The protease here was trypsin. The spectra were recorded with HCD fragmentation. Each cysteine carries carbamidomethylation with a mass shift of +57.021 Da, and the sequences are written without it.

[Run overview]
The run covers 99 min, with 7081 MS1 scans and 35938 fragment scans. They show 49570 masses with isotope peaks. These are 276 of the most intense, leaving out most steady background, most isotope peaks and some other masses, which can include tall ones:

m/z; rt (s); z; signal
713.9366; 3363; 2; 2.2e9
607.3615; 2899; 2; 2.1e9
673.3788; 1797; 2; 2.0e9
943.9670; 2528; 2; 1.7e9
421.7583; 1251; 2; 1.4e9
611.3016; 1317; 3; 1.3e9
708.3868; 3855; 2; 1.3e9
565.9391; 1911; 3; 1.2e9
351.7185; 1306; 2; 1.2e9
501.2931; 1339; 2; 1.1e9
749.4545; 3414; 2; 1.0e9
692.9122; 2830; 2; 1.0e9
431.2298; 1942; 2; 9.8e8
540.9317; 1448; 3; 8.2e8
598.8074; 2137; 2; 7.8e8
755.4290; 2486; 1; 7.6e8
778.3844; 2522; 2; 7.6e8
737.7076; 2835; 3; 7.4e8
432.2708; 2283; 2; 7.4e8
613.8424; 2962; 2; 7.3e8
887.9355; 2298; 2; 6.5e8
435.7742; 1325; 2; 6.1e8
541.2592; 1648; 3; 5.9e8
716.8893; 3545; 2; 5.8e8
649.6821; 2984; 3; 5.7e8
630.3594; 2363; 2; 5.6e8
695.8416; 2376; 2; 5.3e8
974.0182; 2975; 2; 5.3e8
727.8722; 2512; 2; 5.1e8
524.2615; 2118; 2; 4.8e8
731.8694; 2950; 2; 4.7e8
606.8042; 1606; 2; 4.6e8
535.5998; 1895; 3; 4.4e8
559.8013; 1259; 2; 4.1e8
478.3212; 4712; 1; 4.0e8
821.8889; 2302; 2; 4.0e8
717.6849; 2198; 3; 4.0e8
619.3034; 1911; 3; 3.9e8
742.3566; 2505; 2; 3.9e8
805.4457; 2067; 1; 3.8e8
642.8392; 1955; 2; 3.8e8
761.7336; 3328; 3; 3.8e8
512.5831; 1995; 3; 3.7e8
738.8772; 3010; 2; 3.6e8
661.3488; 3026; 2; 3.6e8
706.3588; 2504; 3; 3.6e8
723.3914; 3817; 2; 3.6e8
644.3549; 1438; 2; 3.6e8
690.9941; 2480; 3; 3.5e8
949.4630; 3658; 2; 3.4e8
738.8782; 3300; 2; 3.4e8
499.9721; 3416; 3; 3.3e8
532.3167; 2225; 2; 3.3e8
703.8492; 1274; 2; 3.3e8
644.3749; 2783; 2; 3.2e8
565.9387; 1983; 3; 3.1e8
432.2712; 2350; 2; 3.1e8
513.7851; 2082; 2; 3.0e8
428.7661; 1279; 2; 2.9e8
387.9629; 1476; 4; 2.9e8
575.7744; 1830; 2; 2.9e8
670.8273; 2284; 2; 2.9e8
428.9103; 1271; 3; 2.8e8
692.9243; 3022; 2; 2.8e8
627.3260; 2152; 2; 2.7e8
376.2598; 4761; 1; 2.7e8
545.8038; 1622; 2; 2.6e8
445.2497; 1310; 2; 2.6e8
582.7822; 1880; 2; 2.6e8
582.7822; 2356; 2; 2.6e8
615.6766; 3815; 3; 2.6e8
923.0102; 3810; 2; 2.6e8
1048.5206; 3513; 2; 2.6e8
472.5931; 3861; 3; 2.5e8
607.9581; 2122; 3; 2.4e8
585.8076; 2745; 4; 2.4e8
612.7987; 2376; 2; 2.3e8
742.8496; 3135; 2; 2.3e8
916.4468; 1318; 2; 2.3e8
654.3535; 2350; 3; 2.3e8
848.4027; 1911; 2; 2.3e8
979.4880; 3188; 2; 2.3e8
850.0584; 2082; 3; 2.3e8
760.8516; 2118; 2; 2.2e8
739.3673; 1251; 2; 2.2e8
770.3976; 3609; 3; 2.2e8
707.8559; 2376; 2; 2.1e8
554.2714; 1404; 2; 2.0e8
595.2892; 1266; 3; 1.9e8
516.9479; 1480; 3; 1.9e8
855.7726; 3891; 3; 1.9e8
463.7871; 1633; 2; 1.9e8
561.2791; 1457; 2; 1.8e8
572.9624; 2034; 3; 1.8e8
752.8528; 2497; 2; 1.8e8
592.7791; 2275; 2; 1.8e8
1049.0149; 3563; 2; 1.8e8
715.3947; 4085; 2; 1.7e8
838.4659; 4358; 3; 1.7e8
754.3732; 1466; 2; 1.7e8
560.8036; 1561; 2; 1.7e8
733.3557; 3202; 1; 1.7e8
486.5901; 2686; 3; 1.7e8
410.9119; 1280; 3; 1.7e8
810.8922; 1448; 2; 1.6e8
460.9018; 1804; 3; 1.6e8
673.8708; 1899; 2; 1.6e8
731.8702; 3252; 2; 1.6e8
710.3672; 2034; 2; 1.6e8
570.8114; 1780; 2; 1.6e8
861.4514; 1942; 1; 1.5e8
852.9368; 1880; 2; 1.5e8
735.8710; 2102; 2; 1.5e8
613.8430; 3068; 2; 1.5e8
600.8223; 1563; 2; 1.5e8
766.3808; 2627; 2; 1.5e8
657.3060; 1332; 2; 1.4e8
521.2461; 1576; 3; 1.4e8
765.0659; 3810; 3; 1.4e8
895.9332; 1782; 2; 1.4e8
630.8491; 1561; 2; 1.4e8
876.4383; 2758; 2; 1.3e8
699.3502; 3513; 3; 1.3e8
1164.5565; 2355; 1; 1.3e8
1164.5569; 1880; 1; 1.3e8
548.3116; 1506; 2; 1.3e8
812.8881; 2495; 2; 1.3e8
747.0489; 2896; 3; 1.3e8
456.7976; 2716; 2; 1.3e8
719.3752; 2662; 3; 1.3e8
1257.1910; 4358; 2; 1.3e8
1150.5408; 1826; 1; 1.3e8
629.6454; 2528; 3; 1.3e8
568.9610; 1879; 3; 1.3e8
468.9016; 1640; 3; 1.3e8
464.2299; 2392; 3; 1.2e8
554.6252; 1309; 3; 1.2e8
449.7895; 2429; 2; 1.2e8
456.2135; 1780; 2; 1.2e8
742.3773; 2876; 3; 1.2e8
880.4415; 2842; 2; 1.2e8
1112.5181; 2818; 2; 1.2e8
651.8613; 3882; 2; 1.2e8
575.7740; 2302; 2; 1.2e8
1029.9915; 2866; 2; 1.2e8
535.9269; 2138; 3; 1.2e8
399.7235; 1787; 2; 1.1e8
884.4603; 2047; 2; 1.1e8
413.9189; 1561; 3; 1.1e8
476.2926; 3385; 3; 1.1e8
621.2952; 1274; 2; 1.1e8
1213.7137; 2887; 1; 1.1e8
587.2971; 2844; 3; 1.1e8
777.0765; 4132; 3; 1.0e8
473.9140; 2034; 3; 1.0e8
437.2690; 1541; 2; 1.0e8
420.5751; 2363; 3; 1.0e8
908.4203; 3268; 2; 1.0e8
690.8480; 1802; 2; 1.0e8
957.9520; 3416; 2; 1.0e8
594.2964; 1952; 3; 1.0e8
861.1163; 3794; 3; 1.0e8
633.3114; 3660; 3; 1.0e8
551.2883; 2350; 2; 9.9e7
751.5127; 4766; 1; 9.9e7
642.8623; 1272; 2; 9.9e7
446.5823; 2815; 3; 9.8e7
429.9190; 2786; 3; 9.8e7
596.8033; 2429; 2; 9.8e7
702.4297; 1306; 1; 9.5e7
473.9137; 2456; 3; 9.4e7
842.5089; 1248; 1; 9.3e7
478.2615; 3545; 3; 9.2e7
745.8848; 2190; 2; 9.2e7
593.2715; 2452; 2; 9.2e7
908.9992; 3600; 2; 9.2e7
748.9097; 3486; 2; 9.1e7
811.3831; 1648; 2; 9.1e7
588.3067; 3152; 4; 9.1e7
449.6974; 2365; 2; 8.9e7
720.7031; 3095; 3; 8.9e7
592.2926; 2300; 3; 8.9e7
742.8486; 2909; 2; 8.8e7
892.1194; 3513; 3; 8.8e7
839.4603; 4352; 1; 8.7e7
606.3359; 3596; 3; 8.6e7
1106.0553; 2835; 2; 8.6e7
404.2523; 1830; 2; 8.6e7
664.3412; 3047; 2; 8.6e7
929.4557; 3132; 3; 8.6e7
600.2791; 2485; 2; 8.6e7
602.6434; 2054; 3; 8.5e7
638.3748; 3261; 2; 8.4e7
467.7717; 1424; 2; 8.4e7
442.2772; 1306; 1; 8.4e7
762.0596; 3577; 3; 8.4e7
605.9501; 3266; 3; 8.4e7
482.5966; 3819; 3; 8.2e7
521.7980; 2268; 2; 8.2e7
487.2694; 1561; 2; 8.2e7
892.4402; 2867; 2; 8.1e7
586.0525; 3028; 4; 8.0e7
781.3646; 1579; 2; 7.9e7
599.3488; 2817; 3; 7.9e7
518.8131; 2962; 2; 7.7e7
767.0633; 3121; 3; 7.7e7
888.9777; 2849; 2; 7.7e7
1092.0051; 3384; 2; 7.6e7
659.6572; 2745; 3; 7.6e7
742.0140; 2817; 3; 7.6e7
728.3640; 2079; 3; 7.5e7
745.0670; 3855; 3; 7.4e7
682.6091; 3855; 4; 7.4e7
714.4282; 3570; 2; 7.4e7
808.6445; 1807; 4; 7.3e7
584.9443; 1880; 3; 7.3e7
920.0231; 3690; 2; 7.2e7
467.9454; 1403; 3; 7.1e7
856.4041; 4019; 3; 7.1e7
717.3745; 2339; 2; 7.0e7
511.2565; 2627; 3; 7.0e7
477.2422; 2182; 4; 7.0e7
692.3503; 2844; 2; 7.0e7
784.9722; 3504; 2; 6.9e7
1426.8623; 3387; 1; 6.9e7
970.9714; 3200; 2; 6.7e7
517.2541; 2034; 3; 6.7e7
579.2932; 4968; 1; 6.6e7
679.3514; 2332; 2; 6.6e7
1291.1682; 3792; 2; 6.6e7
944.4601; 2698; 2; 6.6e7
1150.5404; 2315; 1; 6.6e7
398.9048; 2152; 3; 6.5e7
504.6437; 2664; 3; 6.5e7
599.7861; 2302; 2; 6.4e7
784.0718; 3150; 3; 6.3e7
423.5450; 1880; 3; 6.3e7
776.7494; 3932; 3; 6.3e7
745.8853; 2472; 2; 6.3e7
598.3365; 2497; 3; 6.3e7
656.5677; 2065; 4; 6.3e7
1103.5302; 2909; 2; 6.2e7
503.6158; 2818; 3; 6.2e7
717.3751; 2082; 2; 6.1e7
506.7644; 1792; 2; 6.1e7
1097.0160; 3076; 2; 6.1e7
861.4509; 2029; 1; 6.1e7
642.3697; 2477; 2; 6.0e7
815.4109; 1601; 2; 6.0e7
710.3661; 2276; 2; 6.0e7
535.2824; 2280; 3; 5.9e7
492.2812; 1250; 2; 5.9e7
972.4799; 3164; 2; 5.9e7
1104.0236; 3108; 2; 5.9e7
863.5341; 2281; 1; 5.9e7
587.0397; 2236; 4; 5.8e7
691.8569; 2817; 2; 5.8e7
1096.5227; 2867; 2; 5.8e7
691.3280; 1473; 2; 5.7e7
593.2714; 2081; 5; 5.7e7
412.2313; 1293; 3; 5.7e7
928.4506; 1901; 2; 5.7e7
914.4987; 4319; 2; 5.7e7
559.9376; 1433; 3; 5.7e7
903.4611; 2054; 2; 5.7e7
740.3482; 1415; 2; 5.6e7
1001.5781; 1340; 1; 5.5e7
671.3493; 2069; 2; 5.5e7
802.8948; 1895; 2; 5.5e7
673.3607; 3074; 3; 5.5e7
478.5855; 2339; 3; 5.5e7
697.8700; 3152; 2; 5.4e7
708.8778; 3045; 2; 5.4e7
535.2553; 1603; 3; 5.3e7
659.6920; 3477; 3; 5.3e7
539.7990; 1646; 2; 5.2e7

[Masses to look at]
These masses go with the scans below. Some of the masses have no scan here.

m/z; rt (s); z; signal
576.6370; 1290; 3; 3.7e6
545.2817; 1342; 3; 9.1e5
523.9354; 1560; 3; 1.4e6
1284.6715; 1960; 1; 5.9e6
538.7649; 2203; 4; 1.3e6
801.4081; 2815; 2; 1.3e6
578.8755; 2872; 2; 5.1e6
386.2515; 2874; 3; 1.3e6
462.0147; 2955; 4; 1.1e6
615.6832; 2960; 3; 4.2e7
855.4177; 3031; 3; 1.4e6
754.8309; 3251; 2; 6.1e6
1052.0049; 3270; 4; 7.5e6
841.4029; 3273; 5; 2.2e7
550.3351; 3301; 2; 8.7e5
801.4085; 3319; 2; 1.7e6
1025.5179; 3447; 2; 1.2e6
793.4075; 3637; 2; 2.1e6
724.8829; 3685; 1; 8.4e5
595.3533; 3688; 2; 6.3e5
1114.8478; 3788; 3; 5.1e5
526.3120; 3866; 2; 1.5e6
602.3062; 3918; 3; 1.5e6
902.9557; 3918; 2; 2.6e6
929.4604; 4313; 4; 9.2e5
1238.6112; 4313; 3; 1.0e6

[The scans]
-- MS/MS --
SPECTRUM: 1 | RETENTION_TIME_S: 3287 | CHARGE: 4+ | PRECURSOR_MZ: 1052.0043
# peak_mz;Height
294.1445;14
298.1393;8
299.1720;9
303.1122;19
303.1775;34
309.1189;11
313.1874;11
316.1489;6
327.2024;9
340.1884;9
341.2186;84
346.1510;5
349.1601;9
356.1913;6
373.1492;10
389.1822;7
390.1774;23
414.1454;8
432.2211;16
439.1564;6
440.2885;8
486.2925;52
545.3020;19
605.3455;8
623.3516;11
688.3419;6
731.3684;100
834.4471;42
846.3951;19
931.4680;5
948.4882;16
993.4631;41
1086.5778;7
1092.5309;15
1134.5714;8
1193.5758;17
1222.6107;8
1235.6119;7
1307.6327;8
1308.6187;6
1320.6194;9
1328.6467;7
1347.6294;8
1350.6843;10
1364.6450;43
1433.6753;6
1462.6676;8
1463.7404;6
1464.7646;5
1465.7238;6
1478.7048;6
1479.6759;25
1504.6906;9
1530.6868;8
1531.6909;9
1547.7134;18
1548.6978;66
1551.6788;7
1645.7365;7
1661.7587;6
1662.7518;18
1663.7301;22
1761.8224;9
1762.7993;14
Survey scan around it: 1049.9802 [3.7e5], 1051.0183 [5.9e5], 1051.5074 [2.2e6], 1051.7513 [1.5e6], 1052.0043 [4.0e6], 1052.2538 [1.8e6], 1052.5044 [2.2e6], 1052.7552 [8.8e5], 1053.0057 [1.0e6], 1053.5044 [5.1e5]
Possible identities:
* FNQCQLDTINALEPDHRVESEAGLTETWNPNHPELK as its M+2 isotope	high, 90%
Assigned peaks:
ion	m/z
y4+	486.2925
y5+	623.3516
y7+	834.4471
y8+	948.4882
y9+	1134.5714
y10+	1235.6119
y11+	1364.6450
y12+	1465.7238
y21++	1222.6107
y23++	1328.6467
b3+	390.1774
b13+	1547.7134
y5-H2O+	605.3455
y5-H2O++	303.1775
y8-NH3+	931.4680
y11-NH3+	1347.6294
b3-NH3+	373.1492
b13-NH3+	1530.6868
int VES-H2O	298.1393
int INA	299.1720
int VES	316.1489
int LEP	340.1884
int PNH	349.1601
int PNHPEL	688.3419
b13-NH3+ isotope	1531.6909

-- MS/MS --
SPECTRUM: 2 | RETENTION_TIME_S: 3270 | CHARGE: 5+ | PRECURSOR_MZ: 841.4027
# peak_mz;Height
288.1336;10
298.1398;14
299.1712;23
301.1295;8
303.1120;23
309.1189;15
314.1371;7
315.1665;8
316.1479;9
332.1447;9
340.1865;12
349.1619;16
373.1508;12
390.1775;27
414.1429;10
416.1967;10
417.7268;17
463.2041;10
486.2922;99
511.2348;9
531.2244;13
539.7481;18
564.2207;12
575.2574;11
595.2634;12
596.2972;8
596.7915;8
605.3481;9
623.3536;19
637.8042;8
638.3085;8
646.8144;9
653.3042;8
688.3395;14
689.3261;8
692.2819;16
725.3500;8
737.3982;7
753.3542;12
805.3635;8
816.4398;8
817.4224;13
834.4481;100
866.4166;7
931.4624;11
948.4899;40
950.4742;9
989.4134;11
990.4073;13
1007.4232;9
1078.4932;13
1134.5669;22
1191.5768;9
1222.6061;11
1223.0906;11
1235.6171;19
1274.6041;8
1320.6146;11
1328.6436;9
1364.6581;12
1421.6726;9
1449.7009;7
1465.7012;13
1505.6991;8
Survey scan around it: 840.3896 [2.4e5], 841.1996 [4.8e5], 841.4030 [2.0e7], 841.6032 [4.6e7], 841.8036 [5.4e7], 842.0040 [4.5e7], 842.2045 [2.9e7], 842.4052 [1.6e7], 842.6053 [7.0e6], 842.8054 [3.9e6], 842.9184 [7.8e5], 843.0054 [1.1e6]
Possible identities:
* FNQCQLDTINALEPDHRVESEAGLTETWNPNHPELK	high, 90%
Assigned peaks:
ion	m/z
y4+	486.2922
y5+	623.3536
y6+	737.3982
y7+	834.4481
y7++	417.7268
y8+	948.4899
y9+	1134.5669
y10+	1235.6171
y11+	1364.6581
y12+	1465.7012
y21++	1222.6061
y23++	1328.6436
y25++	1449.7009
b3+	390.1775
b8+	1007.4232
y5-H2O+	605.3481
y7-H2O+	816.4398
y7-NH3+	817.4224
y8-NH3+	931.4624
b3-NH3+	373.1508
b8-H2O+	989.4134
b8-NH3+	990.4073
int TW	288.1336
int VES-H2O	298.1398
int INA	299.1712
int WN	301.1295
int TET-H2O	314.1371
int VES	316.1479
int TET	332.1447
int LEP	340.1865
int PNH	349.1619
int NPNH	463.2041
int PNHPE	575.2574
int PNHPEL	688.3395

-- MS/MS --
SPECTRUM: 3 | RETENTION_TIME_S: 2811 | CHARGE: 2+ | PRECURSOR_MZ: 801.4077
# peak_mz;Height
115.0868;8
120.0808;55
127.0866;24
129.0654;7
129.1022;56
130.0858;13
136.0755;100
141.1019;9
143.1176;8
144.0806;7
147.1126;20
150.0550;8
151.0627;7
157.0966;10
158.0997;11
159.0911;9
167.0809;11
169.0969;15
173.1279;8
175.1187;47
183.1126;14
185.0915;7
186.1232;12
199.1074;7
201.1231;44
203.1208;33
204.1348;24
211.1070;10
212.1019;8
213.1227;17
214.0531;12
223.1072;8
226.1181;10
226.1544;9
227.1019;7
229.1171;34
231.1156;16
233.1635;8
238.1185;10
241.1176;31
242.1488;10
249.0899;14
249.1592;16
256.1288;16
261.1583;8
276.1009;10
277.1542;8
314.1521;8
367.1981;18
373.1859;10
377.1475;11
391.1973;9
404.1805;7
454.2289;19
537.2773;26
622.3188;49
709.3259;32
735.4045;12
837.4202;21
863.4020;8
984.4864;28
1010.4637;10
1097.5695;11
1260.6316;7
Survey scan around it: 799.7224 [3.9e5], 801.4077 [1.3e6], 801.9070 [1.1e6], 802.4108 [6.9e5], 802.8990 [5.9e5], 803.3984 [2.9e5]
Possible identities:
* MVTM(ox)QFILPASYGK	very high, 99%
Assigned peaks:
ion	m/z
y1+	147.1126
y2+	204.1348
y3+	367.1981
y4+	454.2289
y6+	622.3188
y7+	735.4045
b2+	231.1156
y1-H2O+	129.1022
y1-NH3+	130.0858
y2-H2O+	186.1232
b3-H2O+	314.1521
a2+	203.1208
int PAS-H2O	238.1185
int PAS	256.1288
int TM(ox)Q	377.1475
Imm-F	120.0808
Imm-Y	136.0755

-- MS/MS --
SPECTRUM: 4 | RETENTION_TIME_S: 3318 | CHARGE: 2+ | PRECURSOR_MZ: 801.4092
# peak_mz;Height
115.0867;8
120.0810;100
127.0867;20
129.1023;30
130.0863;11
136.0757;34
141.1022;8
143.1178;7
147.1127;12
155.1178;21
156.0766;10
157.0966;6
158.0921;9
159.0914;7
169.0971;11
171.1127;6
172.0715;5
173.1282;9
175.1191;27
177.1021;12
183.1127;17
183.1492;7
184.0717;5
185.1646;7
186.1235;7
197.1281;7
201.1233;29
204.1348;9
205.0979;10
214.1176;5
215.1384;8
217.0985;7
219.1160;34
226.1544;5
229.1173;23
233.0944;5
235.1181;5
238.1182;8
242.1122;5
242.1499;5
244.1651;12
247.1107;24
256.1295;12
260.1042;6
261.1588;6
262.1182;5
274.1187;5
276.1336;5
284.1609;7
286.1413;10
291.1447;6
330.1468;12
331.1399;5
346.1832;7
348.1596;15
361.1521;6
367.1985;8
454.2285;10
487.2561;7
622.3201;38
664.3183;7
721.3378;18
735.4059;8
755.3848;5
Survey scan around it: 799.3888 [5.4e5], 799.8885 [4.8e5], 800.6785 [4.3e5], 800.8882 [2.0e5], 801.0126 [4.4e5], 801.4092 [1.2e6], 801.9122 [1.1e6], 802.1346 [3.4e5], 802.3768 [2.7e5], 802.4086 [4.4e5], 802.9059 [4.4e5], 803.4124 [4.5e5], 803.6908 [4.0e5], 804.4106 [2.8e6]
Same precursor as scan 3, but 8 min later. A modification may sit on another residue here, which would move the fragments between the two sites. Recurring here: that scan's y1+, y2+, y3+, y4+, y6+ and y7+.
Possible identities:
* M(ox)VTMQFILPASYGK	very high, 99%
Assigned peaks:
ion	m/z
y1+	147.1127
y2+	204.1348
y3+	367.1985
y4+	454.2285
y6+	622.3201
y7+	735.4059
b2+	247.1107
b3+	348.1596
y1-H2O+	129.1023
y1-NH3+	130.0863
y2-H2O+	186.1235
b2-CH4SO+	183.1127
b3-CH4SO+	284.1609
b3-H2O+	330.1468
a2+	219.1160
int PAS-H2O	238.1182
int PAS	256.1295
int TMQ	361.1521
Imm-F	120.0810
Imm-Y	136.0757

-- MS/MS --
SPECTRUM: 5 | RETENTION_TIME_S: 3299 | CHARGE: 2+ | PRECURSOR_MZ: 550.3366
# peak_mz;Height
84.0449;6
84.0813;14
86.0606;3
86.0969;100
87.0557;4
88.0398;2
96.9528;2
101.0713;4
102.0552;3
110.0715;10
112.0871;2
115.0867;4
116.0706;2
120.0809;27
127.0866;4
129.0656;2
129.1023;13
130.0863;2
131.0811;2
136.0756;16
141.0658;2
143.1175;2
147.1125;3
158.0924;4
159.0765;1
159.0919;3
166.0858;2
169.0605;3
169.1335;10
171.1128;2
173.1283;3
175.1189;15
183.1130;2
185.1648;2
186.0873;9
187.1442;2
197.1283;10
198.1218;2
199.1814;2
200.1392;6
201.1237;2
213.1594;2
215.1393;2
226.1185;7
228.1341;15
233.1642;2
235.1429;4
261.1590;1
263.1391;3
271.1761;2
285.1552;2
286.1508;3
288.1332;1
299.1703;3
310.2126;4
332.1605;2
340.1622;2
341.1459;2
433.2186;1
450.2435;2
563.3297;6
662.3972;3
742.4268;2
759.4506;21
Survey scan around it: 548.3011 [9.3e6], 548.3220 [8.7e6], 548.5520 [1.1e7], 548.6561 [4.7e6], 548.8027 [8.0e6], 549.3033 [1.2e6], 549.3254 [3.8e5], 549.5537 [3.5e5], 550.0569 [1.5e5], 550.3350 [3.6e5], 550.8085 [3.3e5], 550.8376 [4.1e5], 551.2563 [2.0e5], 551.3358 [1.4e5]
Possible identities:
* GGIIPVLFQR	very high, 99%
Assigned peaks:
ion	m/z
y1+	175.1189
y3+	450.2435
y4+	563.3297
y5+	662.3972
y6+	759.4506
b3+	228.1341
y1-NH3+	158.0924
y2-NH3+	286.1508
y3-NH3+	433.2186
y6-NH3+	742.4268
a2+	87.0557
a3+	200.1392
int GI-CO	143.1175
int PV-CO	169.1335
int GI	171.1128
int VL-CO	185.1648
int PV	197.1283
int VL	213.1594
int LF-CO	233.1642
int LF	261.1590
int IPV	310.2126
Imm-Q-NH3	84.0449
Imm-L/I	86.0969
Imm-Q	101.0713
Imm-R-NH3	112.0871
Imm-F	120.0809

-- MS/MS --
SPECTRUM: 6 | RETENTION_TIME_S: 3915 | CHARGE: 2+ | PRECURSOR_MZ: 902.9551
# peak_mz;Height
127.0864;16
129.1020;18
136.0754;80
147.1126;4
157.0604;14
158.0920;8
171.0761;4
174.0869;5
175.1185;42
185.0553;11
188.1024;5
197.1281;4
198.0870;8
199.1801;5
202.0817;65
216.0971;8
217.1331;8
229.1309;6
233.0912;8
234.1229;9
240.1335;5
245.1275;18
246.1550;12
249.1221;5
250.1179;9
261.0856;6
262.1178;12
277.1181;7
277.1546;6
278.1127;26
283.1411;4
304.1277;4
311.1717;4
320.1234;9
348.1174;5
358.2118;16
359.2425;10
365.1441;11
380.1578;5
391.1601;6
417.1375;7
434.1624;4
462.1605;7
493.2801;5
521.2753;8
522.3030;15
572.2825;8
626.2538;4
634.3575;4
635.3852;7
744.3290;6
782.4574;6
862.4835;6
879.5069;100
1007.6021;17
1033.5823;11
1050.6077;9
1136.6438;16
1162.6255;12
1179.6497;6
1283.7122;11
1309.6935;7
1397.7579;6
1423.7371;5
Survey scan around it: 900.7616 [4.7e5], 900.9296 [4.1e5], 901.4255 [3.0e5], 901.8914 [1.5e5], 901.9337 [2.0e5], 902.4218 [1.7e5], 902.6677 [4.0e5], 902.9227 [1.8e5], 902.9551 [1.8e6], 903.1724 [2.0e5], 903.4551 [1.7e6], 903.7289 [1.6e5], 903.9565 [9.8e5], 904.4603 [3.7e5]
Possible identities:
* SNYNFEK(carb)PFLYLAR	high, 85%
Assigned peaks:
ion	m/z
y1+	175.1185
y2+	246.1550
y3+	359.2425
y4+	522.3030
y5+	635.3852
y6+	782.4574
y7+	879.5069
y8+	1050.6077
y9+	1179.6497
b2+	202.0817
b3+	365.1441
b5+	626.2538
y1-NH3+	158.0920
y2-NH3+	229.1309
y7-NH3+	862.4835
y8-NH3+	1033.5823
y9-NH3+	1162.6255
y10-NH3+	1309.6935
y11-NH3+	1423.7371
b2-NH3+	185.0553
b3-NH3+	348.1174
b4-NH3+	462.1605
a2+	174.0869
int PF-CO	217.1331
int NF-CO	234.1229
int PF	245.1275
int FE-CO	249.1221
int NY-CO	250.1179
int NF	262.1178
int FE	277.1181
int LY	277.1546
int NY	278.1127
int PFL	358.2118
int NFE	391.1601
int PFLY	521.2753
int PFLYL	634.3575
Imm-Y	136.0754

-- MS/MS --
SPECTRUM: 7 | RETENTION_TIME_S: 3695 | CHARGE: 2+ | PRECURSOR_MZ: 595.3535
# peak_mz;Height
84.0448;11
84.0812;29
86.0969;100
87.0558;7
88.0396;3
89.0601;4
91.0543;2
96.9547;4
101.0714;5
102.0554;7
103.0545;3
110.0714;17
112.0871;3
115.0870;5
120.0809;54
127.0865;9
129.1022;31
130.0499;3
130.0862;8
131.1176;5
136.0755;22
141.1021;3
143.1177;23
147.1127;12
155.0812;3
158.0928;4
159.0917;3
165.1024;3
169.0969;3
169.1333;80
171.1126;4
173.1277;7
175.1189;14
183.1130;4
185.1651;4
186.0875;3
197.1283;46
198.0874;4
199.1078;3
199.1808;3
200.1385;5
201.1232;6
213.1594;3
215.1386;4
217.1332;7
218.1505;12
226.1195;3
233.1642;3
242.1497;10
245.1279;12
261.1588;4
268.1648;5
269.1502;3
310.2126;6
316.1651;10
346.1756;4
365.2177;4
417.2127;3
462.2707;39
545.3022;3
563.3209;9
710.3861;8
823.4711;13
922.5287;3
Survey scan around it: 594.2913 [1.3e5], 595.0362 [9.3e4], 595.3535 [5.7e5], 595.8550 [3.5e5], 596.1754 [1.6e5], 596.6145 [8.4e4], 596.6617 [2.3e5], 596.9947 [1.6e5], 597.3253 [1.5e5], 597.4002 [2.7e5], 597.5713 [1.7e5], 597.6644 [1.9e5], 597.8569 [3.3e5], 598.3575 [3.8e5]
Possible identities:
* GLPVIFTPFAK	very high, 99%
Assigned peaks:
ion	m/z
y1+	147.1127
y2+	218.1505
y3+	365.2177
y4+	462.2707
y5+	563.3209
y6+	710.3861
y7+	823.4711
b2+	171.1126
b3+	268.1648
y1-H2O+	129.1022
y1-NH3+	130.0862
y2-H2O+	200.1385
y2-NH3+	201.1232
y5-H2O+	545.3022
a2+	143.1177
int PV-CO	169.1333
int VI-CO	185.1651
int PV	197.1283
int TP	199.1078
int VI	213.1594
int PF-CO	217.1332
int IF-CO	233.1642
int PF	245.1279
int IF	261.1588
int LPV	310.2126
int PFA	316.1651
int FTP	346.1756
int TPFA	417.2127
Imm-K-NH3	84.0812
Imm-L/I	86.0969
Imm-F	120.0809

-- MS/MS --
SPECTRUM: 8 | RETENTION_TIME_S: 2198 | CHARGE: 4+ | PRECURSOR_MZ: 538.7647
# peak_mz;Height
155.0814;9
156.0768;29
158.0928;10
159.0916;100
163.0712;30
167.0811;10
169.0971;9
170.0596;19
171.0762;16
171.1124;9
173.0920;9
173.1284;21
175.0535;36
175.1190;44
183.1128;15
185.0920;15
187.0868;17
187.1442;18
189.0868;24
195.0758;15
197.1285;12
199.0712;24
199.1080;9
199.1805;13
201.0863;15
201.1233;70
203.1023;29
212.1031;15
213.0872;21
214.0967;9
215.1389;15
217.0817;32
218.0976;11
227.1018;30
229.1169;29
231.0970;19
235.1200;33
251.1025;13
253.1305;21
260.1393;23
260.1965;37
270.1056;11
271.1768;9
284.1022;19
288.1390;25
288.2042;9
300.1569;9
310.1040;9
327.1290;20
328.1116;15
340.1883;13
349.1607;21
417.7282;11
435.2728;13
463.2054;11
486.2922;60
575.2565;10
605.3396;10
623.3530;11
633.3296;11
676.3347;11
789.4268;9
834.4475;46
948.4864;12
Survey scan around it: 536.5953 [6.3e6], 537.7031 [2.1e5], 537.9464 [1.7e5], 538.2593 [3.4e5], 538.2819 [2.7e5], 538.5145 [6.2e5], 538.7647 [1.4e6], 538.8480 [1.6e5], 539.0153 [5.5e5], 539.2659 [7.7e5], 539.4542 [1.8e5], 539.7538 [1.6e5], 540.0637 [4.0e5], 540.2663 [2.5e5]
Possible identities:
* VESEAGLTETWNPNHPELK as its M+1 isotope	high, 90%
Assigned peaks:
ion	m/z
y2+	260.1965
y4+	486.2922
y5+	623.3530
y7+	834.4475
y7++	417.7282
y8+	948.4864
b2+	229.1169
y5-H2O+	605.3396
a2+	201.1233
int PEL	340.1883
int PNH	349.1607
int NPNH	463.2054
int PNHPE	575.2565
Imm-W	159.0916

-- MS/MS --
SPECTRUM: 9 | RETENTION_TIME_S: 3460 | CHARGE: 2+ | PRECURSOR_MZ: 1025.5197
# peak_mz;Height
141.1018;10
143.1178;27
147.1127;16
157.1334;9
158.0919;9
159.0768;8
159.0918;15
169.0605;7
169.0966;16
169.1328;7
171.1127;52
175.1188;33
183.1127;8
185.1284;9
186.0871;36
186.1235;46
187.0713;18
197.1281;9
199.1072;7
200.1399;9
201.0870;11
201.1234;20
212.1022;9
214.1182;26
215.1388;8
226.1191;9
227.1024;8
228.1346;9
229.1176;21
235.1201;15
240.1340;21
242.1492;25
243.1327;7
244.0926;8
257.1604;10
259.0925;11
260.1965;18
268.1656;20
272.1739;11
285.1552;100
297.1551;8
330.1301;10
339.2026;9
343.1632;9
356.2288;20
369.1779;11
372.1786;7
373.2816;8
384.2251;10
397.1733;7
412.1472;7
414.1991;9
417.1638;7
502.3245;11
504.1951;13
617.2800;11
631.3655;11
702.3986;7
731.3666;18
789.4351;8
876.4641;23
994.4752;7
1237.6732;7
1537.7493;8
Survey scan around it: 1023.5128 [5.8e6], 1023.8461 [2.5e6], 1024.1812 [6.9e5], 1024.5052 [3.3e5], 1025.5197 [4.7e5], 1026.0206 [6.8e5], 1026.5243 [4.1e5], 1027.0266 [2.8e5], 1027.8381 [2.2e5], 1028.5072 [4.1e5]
Possible identities:
* VANVEGGGEFTISSAEEIIK	very high, 99%
Assigned peaks:
ion	m/z
y1+	147.1127
y2+	260.1965
y3+	373.2816
y4+	502.3245
y5+	631.3655
y6+	702.3986
y7+	789.4351
y8+	876.4641
y11+	1237.6732
y15+	1537.7493
b2+	171.1127
b3+	285.1552
b4+	384.2251
a2+	143.1178
a3+	257.1604
a4+	356.2288
int EGG	244.0926
int AEE	330.1301
int NVE	343.1632
int EEI	372.1786
int ANVE	414.1991
int SAEE	417.1638

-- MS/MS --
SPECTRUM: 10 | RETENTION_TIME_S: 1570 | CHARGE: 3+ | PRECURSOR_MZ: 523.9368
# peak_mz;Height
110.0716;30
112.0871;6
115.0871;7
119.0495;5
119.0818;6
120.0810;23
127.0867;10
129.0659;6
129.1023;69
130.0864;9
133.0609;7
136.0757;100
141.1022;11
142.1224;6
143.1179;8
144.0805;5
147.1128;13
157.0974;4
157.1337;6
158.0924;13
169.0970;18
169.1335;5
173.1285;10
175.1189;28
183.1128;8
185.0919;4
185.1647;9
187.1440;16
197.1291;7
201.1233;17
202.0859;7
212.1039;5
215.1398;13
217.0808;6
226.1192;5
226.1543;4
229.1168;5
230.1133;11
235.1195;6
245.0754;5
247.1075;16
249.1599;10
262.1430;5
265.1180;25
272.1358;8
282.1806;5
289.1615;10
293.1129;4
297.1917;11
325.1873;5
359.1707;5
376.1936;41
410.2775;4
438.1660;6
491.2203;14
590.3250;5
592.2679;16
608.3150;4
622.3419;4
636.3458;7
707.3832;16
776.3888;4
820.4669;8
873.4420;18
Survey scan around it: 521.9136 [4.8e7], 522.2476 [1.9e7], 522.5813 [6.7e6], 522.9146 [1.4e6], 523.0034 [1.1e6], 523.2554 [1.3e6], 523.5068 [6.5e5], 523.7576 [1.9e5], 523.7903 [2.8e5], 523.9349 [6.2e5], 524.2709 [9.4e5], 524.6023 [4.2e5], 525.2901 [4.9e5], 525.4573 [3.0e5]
Possible identities:
* EYYIKPAITDSGGR	very high, 99%
Assigned peaks:
ion	m/z
y1+	175.1189
y3+	289.1615
y4+	376.1936
y5+	491.2203
y6+	592.2679
y8+	776.3888
y9+	873.4420
b2+	293.1129
y1-NH3+	158.0924
y3-NH3+	272.1358
y4-NH3+	359.1707
b3-H2O+	438.1660
a2+	265.1180
int PAI	282.1806
int KPA	297.1917
int IKPA	410.2775
Imm-R-NH3	112.0871
Imm-Y	136.0757

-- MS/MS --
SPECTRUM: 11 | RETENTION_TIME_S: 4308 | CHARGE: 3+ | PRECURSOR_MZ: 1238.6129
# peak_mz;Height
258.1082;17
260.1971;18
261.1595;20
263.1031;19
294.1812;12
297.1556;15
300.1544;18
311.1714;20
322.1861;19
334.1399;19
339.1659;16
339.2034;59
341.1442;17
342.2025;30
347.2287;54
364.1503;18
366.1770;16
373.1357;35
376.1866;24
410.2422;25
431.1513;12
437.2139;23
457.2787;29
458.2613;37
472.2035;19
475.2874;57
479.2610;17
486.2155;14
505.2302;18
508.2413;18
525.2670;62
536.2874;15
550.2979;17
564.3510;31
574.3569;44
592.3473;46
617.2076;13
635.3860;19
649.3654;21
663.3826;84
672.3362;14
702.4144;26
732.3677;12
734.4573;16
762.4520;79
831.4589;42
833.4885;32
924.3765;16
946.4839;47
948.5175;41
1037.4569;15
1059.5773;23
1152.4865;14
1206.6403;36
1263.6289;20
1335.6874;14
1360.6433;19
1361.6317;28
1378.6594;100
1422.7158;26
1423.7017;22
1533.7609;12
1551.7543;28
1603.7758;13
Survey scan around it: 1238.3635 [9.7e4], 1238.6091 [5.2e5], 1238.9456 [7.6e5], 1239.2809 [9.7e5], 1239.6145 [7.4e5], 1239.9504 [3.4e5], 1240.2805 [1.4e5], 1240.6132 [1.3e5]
Possible identities:
* LLDLHAVADSNNDPQLADFIESEFLDEQVQSIK	very high, 99%
Assigned peaks:
ion	m/z
y2+	260.1971
y3+	347.2287
y4+	475.2874
y5+	574.3569
y6+	702.4144
y7+	831.4589
y8+	946.4839
y9+	1059.5773
y10+	1206.6403
y11+	1335.6874
y12+	1422.7158
y13+	1551.7543
b3+	342.2025
b5+	592.3473
b6+	663.3826
b7+	762.4520
b8+	833.4885
b9+	948.5175
b12+	1263.6289
b13+	1378.6594
b15+	1603.7758
y4-H2O+	457.2787
y4-NH3+	458.2613
b13-H2O+	1360.6433
b13-NH3+	1361.6317
a5+	564.3510
a6+	635.3860
a7+	734.4573
int EQ	258.1082
int FI	261.1595
int DF	263.1031
int LAD	300.1544
int LHA	322.1861
int ADF	334.1399
int PQL	339.2034
int DPQ	341.1442
int SEF	364.1503
int DLH	366.1770
int DEQ	373.1357
int DFI	376.1866
int PQLA	410.2422
int DSNN	431.1513
int DLHA	437.2139
int DEQV	472.2035
int LDLH	479.2610
int DFIE	505.2302
int PQLAD	525.2670
int PQLADF	672.3362

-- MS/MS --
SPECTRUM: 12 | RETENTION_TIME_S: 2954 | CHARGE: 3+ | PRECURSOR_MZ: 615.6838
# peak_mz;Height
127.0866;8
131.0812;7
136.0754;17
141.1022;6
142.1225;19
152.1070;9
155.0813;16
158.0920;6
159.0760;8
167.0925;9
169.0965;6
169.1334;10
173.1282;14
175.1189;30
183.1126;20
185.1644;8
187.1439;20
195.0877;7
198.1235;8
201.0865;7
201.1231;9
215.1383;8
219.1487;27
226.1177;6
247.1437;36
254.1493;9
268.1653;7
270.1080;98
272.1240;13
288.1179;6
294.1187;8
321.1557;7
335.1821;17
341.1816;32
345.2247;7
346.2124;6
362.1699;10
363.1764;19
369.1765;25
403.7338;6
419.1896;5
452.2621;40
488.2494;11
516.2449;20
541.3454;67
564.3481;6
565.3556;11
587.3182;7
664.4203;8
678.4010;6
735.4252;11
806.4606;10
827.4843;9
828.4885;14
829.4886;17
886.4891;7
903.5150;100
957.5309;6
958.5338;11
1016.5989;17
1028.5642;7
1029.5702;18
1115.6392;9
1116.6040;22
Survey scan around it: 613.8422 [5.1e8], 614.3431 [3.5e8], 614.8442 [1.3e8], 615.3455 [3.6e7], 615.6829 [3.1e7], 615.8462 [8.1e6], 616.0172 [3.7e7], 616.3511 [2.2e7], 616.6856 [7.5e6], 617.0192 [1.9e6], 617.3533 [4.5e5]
Possible identities:
* LTPGDVFVIPAGHPVAVR	very high, 99%
Assigned peaks:
ion	m/z
y1+	175.1189
y3+	345.2247
y5+	541.3454
y6+	678.4010
y7+	735.4252
y8+	806.4606
y8++	403.7338
y9+	903.5150
y9++	452.2621
y10+	1016.5989
b2+	215.1383
y1-NH3+	158.0920
y9-NH3+	886.4891
a2+	187.1439
int PAG	226.1177
int PVA	268.1653
int PGD	270.1080
int GDV	272.1240
int VFV	346.2124
int DVF	362.1699
int PAGH	363.1764
int PGDV	369.1765
int GDVF	419.1896
int PGDVF	516.2449

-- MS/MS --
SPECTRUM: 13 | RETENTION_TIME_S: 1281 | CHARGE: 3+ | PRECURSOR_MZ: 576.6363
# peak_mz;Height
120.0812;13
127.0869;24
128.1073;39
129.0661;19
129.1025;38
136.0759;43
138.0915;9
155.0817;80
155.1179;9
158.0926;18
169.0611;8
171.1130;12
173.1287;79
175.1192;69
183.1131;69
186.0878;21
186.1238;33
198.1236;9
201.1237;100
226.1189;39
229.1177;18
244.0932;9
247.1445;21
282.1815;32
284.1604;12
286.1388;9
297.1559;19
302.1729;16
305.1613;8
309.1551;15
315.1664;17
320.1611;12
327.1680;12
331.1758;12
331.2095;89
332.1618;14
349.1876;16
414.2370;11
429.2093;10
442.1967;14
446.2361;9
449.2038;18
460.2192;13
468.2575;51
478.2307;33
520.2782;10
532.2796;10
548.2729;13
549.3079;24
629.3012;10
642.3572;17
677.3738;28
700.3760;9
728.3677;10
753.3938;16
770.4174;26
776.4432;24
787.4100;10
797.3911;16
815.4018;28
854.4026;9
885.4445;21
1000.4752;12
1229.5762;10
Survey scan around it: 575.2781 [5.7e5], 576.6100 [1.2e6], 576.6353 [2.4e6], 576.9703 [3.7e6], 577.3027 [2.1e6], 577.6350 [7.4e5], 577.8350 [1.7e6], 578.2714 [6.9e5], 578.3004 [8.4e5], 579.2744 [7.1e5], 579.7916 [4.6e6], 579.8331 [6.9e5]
Possible identities:
* TNDRAAVSHVQQVFR	very high, 99%
Assigned peaks:
ion	m/z
y1+	175.1192
y5+	677.3738
y6+	776.4432
b6+	629.3012
b7+	728.3677
b8+	815.4018
y1-NH3+	158.0926
y2-NH3+	305.1613
b8-H2O+	797.3911
a7+	700.3760
a8+	787.4100
Imm-F	120.0812

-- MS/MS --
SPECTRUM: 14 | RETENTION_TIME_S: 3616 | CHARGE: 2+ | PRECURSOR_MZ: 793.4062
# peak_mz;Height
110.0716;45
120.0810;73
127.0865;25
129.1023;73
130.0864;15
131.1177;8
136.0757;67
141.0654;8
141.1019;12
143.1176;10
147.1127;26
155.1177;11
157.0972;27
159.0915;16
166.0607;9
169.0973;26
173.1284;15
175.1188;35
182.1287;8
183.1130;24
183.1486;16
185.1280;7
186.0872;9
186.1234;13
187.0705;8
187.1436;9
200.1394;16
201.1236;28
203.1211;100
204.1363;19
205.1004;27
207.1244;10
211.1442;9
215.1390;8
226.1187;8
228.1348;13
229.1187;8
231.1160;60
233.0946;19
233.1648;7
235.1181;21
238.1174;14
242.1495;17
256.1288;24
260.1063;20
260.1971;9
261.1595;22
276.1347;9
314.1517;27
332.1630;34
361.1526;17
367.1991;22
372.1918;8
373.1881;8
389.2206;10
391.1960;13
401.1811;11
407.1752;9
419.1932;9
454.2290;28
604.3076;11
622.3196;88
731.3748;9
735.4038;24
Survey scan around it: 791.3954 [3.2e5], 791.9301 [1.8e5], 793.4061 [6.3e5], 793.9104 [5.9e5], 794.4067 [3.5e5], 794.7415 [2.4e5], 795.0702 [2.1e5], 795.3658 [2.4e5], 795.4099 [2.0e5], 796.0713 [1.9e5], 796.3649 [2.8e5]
Compared with scan 3, this peptide measures about 16.00 Da lighter. The peaks in common include that scan's b2+, y1+, y2+, y3+, y4+, y6+ and y7+.
Possible identities:
* MVTMQFILPASYGK	very high, 99%
Assigned peaks:
ion	m/z
y1+	147.1127
y2+	204.1363
y3+	367.1991
y4+	454.2290
y6+	622.3196
y7+	735.4038
b2+	231.1160
b3+	332.1630
y1-H2O+	129.1023
y1-NH3+	130.0864
y2-H2O+	186.1234
y6-H2O+	604.3076
b3-H2O+	314.1517
a2+	203.1211
int PA-CO	141.1019
int PA	169.0973
int VT-CO	173.1284
int VT-H2O	183.1130
int LP-CO	183.1486
int VT	201.1236
int TM-CO	205.1004
int LP	211.1442
int TM	233.0946
int FI-CO	233.1648
int PAS-H2O	238.1174
int PAS	256.1288
int MQ	260.1063
int FI	261.1595
int QF	276.1347
int TMQ	361.1526
int QFI	389.2206
int MQF	407.1752
int PASY	419.1932
Imm-F	120.0810
Imm-Y	136.0757

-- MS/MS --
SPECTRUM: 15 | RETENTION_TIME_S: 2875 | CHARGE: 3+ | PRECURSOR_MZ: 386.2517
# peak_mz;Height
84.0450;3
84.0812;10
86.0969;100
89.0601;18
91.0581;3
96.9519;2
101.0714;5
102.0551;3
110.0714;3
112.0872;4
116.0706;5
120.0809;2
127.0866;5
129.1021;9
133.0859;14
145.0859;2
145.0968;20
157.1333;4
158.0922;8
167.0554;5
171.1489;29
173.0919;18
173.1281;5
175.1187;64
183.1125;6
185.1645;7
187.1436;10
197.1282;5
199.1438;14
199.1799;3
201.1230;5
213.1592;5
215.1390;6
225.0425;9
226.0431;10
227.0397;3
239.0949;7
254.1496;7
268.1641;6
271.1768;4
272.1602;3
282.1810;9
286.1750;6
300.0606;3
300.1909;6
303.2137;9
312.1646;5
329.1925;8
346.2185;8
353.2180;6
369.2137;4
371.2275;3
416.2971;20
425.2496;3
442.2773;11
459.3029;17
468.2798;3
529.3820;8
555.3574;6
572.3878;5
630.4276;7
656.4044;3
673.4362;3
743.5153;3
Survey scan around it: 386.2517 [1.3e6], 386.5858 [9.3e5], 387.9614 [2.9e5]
Possible identities:
* VVTALTLLK(carb)R	high, 90%
Assigned peaks:
ion	m/z
y1+	175.1187
y2+	346.2185
y3+	459.3029
y4+	572.3878
y5+	673.4362
b2+	199.1438
b3+	300.1909
b4+	371.2275
y1-NH3+	158.0922
y2-NH3+	329.1925
y3-NH3+	442.2773
y4-NH3+	555.3574
y5-NH3+	656.4044
b3-H2O+	282.1810
b4-H2O+	353.2180
a2+	171.1489
int TA-CO	145.0968
int TA	173.0919
int VT-CO	173.1281
int VT-H2O	183.1125
int LT-CO	187.1436
int LT-H2O	197.1282
int VT	201.1230
int LT	215.1390
int VTA-H2O	254.1496
int TAL-H2O	268.1641
int VTA	272.1602
int TAL	286.1750
Imm-L/I	86.0969
Imm-R-NH3	112.0872

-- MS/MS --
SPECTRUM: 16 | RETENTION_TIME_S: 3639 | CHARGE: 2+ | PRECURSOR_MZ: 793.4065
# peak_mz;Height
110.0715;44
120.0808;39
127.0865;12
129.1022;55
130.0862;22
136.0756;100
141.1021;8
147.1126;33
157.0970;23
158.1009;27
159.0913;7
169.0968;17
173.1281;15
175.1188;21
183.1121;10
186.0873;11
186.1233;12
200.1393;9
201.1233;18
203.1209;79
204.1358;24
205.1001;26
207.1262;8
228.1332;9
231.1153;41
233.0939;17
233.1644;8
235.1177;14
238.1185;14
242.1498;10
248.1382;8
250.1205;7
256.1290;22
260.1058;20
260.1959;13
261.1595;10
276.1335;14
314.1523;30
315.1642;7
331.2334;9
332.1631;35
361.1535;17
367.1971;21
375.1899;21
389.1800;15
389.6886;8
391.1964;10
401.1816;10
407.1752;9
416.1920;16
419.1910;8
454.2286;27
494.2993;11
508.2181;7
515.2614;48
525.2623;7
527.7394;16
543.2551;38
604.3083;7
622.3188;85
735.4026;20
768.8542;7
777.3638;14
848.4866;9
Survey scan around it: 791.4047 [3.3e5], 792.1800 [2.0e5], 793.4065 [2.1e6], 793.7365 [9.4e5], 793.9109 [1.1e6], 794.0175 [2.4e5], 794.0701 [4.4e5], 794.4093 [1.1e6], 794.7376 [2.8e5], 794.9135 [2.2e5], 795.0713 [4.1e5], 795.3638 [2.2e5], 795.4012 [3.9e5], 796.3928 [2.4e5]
The same precursor as scan 14 and at about the same time. The peaks in common include that scan's b2+, b3+, y1+, y2+, y3+, y4+, y6+ and y7+.
Possible identities:
* MVTMQFILPASYGK	very high, 99%
Assigned peaks:
ion	m/z
y1+	147.1126
y2+	204.1358
y3+	367.1971
y4+	454.2286
y5+	525.2623
y6+	622.3188
y7+	735.4026
y8+	848.4866
b2+	231.1153
b3+	332.1631
y1-H2O+	129.1022
y1-NH3+	130.0862
y2-H2O+	186.1233
y6-H2O+	604.3083
b3-H2O+	314.1523
a2+	203.1209
int PA-CO	141.1021
int PA	169.0968
int VT-CO	173.1281
int VT-H2O	183.1121
int VT	201.1233
int TM-CO	205.1001
int TM	233.0939
int FI-CO	233.1644
int PAS-H2O	238.1185
int QF-CO	248.1382
int PAS	256.1290
int MQ	260.1058
int FI	261.1595
int QF	276.1335
int TMQ	361.1535
int MQF	407.1752
int PASY	419.1910
int TMQF	508.2181
Imm-F	120.0808
Imm-Y	136.0756

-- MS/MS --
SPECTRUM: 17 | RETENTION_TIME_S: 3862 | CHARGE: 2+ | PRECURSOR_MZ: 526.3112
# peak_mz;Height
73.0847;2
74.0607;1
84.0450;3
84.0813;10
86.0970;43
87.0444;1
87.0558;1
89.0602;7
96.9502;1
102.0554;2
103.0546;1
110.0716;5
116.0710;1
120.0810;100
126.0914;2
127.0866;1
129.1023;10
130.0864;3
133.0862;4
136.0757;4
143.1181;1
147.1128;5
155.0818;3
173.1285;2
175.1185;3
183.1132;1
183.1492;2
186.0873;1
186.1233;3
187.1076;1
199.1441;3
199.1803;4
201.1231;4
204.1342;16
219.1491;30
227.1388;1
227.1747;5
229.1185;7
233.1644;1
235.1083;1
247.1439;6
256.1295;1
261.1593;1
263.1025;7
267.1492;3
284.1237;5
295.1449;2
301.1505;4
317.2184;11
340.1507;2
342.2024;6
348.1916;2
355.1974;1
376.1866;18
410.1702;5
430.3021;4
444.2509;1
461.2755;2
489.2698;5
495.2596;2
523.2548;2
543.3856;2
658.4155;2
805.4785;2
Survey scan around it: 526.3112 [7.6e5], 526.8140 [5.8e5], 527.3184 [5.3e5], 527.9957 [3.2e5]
Possible identities:
* VFFDILIGK	very high, 99%
Assigned peaks:
ion	m/z
y1+	147.1128
y2+	204.1342
y3+	317.2184
y4+	430.3021
y5+	543.3856
y6+	658.4155
y7+	805.4785
b2+	247.1439
y1-H2O+	129.1023
y1-NH3+	130.0864
y2-H2O+	186.1233
y2-NH3+	187.1076
a2+	219.1491
int IL-CO	199.1803
int DI-CO	201.1231
int IL	227.1747
int DI	229.1185
int FD-CO	235.1083
int FD	263.1025
int FF-CO	267.1492
int FF	295.1449
int DIL	342.2024
int FDI	376.1866
int FFD	410.1702
int FDIL	489.2698
int FFDI	523.2548
Imm-K-NH3	84.0813
Imm-L/I	86.0970
Imm-F	120.0810

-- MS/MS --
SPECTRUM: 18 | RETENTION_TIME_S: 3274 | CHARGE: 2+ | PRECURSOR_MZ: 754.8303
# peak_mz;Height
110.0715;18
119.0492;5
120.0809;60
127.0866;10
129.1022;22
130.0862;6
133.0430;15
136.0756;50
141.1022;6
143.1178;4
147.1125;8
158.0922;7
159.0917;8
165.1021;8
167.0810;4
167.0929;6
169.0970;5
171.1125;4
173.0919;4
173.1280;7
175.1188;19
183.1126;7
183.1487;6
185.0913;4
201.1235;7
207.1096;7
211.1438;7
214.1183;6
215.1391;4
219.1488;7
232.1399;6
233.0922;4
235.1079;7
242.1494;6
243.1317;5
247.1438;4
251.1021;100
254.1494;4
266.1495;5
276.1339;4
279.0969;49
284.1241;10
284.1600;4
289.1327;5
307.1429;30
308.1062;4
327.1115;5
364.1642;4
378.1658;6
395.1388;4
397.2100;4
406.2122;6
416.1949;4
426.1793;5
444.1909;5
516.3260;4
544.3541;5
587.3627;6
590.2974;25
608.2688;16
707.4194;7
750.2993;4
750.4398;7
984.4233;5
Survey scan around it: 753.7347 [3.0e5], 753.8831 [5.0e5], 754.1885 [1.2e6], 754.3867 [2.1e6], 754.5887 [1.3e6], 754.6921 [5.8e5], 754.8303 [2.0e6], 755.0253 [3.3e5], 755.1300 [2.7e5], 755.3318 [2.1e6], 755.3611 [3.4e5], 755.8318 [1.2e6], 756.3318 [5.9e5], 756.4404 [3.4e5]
Possible identities:
* DYVFSFCPSVCK	very high, 99%
Assigned peaks:
ion	m/z
y1+	147.1125
y2+	307.1429
y3+	406.2122
y5+	590.2974
y8+	984.4233
b2+	279.0969
b3+	378.1658
y1-H2O+	129.1022
y1-NH3+	130.0862
y2-H2O+	289.1327
a2+	251.1021
int PS-H2O	167.0810
int PS	185.0913
int VF-CO	219.1488
int FS	235.1079
int VF	247.1438
int PSV-H2O	266.1495
int PSV	284.1600
int FC	308.1062
int SFC	395.1388
int CPSV	444.1909
Imm-F	120.0809
Imm-C(cam)	133.0430
Imm-Y	136.0756

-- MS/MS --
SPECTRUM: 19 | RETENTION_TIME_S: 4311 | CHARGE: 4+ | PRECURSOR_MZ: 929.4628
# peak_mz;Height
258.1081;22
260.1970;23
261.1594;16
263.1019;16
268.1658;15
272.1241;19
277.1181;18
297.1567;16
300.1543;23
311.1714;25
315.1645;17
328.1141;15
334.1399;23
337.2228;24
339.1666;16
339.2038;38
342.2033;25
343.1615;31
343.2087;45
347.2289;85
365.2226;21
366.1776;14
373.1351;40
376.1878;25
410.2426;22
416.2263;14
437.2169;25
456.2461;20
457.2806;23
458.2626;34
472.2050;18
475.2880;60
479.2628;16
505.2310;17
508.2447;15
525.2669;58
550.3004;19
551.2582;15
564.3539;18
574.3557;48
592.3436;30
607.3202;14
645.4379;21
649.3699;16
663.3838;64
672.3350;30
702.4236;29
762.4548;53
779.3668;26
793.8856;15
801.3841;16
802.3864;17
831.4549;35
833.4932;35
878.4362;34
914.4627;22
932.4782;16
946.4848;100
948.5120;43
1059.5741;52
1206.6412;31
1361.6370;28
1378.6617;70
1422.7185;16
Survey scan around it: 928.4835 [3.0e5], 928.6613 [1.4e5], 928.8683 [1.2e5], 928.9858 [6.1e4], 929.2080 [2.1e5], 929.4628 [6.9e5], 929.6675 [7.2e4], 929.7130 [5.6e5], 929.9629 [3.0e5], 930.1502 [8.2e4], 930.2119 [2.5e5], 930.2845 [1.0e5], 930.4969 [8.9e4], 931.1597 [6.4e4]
Possible identities:
* LLDLHAVADSNNDPQLADFIESEFLDEQVQSIK as its M+1 isotope	very high, 99%
Assigned peaks:
ion	m/z
y2+	260.1970
y3+	347.2289
y4+	475.2880
y5+	574.3557
y6+	702.4236
y7+	831.4549
y7++	416.2263
y8+	946.4848
y9+	1059.5741
y10+	1206.6412
y12+	1422.7185
b3+	342.2033
b5+	592.3436
b6+	663.3838
b7+	762.4548
b8+	833.4932
b9+	948.5120
b13+	1378.6617
b15++	802.3864
y4-H2O+	457.2806
y4-NH3+	458.2626
b13-NH3+	1361.6370
b15-NH3++	793.8856
a5+	564.3539
int EQ	258.1081
int FI	261.1594
int DF	263.1019
int EF	277.1181
int VQS-H2O	297.1567
int LAD	300.1543
int VQS	315.1645
int ADF	334.1399
int PQL	339.2038
int DLH	366.1776
int DEQ	373.1351
int DFI	376.1878
int PQLA	410.2426
int DLHA	437.2169
int DEQV	472.2050
int LDLH	479.2628
int DFIE	505.2310
int PQLAD	525.2669
int PQLADF	672.3350

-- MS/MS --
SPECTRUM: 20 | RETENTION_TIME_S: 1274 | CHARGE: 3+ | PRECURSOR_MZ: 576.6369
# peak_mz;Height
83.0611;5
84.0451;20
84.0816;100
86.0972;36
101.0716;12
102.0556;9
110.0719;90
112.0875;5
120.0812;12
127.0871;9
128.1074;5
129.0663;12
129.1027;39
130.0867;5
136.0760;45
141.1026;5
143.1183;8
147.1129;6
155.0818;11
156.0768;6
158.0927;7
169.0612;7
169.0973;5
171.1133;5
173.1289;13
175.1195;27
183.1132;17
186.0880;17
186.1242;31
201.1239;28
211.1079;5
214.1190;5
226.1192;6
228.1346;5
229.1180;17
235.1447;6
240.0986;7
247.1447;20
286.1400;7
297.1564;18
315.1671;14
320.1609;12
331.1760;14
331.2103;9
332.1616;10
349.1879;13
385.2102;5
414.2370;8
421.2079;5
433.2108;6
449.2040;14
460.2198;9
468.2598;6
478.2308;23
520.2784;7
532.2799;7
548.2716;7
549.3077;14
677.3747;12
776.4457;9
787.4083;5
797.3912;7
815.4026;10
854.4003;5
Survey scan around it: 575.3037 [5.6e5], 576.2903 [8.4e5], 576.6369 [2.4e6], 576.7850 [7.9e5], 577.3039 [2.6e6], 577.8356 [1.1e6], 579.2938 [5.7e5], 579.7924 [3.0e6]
The same precursor as scan 13 and at about the same time. Shared peaks include scan 13's b8+, y1+, y5+ and y6+.
Possible identities:
* TNDRAAVSHVQQVFR	high, 90%
Assigned peaks:
ion	m/z
y1+	175.1195
y5+	677.3747
y6+	776.4457
b8+	815.4026
y1-NH3+	158.0927
b8-H2O+	797.3912
a8+	787.4083
Imm-Q-NH3	84.0451
Imm-Q	101.0716
Imm-H	110.0719
Imm-R-NH3	112.0875
Imm-F	120.0812

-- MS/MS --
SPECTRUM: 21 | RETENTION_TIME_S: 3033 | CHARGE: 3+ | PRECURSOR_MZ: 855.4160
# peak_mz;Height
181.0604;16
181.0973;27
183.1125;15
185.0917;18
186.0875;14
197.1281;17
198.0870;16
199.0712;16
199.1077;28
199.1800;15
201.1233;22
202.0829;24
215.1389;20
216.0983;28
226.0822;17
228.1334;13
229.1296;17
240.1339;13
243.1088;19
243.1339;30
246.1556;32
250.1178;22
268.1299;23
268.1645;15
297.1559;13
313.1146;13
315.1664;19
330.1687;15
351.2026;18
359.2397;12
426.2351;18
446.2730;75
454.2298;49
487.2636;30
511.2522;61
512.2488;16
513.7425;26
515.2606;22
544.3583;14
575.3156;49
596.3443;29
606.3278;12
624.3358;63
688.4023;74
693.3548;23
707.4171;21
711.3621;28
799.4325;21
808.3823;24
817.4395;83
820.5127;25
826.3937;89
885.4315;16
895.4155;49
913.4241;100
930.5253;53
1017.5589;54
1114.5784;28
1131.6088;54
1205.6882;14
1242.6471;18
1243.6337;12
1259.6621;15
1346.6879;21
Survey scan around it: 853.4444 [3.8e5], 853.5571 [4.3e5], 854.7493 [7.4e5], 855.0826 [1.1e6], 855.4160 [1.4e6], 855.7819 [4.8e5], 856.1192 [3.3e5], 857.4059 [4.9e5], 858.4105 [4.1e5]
Possible identities: no peptide assigned

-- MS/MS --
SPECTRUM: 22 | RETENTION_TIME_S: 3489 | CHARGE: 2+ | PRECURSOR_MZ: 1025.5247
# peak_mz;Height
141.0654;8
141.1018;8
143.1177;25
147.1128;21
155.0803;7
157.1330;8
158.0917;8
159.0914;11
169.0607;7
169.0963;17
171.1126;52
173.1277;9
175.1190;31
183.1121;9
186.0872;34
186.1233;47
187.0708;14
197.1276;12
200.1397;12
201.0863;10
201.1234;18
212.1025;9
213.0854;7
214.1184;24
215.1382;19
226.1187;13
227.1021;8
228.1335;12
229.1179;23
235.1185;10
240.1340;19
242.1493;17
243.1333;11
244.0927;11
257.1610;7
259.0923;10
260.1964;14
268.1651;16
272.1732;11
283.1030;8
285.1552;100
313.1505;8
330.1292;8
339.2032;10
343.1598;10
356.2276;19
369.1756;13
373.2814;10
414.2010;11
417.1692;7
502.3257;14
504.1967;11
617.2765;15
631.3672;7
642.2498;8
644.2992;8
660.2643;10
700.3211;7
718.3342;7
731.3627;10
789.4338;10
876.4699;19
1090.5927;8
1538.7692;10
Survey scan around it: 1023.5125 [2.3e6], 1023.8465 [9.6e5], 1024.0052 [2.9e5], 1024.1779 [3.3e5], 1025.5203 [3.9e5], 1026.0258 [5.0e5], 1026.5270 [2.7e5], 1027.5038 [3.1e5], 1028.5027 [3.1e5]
The same precursor as scan 9 and at about the same time. Shared peaks include scan 9's b3+, y1+, y2+, y3+, y4+, y5+, y7+ and y8+.
Possible identities:
* VANVEGGGEFTISSAEEIIK	very high, 99%
Assigned peaks:
ion	m/z
y1+	147.1128
y2+	260.1964
y3+	373.2814
y4+	502.3257
y5+	631.3672
y7+	789.4338
y8+	876.4699
y10+	1090.5927
b2+	171.1126
b3+	285.1552
a2+	143.1177
a3+	257.1610
int EGG	244.0927
int AEE	330.1292
int NVE	343.1598
int ANVE	414.2010

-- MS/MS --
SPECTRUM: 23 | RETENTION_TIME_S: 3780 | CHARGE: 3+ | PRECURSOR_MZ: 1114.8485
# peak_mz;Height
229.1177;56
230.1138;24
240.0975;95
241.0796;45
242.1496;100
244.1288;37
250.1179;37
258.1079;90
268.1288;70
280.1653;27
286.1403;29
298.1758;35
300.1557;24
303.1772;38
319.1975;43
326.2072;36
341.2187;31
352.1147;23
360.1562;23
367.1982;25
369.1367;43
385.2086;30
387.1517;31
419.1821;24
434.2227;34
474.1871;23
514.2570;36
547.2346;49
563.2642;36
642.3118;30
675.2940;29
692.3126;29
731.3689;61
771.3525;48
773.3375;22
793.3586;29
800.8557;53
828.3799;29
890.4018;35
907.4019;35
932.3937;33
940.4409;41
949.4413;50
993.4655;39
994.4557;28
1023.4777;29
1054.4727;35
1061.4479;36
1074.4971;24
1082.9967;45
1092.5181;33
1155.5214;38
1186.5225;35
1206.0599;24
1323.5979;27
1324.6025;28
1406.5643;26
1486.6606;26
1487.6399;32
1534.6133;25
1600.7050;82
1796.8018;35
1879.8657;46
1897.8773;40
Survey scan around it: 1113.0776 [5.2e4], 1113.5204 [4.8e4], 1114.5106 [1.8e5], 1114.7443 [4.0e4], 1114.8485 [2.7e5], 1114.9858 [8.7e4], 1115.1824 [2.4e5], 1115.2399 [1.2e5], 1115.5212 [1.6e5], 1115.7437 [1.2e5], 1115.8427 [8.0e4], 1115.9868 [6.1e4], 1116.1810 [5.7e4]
Possible identities:
* LSGDDVGELHYHYNPVTPSTVEQEMVEAAGP as its M+1 isotope	high, 90%
Assigned peaks:
ion	m/z
y3+	244.1288
b8+	773.3375
b10+	1023.4777
b12+	1323.5979
b13+	1486.6606
b14+	1600.7050
b14++	800.8557
b17+	1897.8773
b17++	949.4413
b22++	1206.0599
b16-NH3++	890.4018
b17-H2O+	1879.8657
b17-H2O++	940.4409
b20-H2O++	1082.9967
int VGE-H2O	268.1288
int PVT-H2O	280.1653
int VGE	286.1403
int PVT	298.1758
int GEL	300.1557
int EMV	360.1562
int VTPS	385.2086
int EQE	387.1517
int PSTVEQ	642.3118
b12+ isotope	1324.6025

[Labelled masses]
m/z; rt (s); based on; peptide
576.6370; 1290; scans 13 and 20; TNDRAAVSHVQQVFR
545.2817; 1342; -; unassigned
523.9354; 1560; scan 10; EYYIKPAITDSGGR
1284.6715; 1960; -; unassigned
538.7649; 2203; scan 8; VESEAGLTETWNPNHPELK as its M+1 isotope
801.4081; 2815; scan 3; MVTM(ox)QFILPASYGK
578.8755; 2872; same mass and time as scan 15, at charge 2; VVTALTLLK(carb)R
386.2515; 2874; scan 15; VVTALTLLK(carb)R
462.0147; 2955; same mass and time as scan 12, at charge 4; LTPGDVFVIPAGHPVAVR
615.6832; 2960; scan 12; LTPGDVFVIPAGHPVAVR
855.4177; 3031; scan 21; unassigned
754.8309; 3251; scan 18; DYVFSFCPSVCK
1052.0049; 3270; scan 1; FNQCQLDTINALEPDHRVESEAGLTETWNPNHPELK as its M+2 isotope
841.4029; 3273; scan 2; FNQCQLDTINALEPDHRVESEAGLTETWNPNHPELK
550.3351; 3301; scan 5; GGIIPVLFQR
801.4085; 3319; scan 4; M(ox)VTMQFILPASYGK
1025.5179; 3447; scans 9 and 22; VANVEGGGEFTISSAEEIIK
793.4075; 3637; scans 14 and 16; MVTMQFILPASYGK
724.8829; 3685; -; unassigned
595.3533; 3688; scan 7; GLPVIFTPFAK
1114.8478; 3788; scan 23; LSGDDVGELHYHYNPVTPSTVEQEMVEAAGP as its M+1 isotope
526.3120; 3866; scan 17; VFFDILIGK
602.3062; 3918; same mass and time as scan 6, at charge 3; SNYNFEK(carb)PFLYLAR
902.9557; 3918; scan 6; SNYNFEK(carb)PFLYLAR
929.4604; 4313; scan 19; LLDLHAVADSNNDPQLADFIESEFLDEQVQSIK as its M+1 isotope
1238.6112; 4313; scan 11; LLDLHAVADSNNDPQLADFIESEFLDEQVQSIK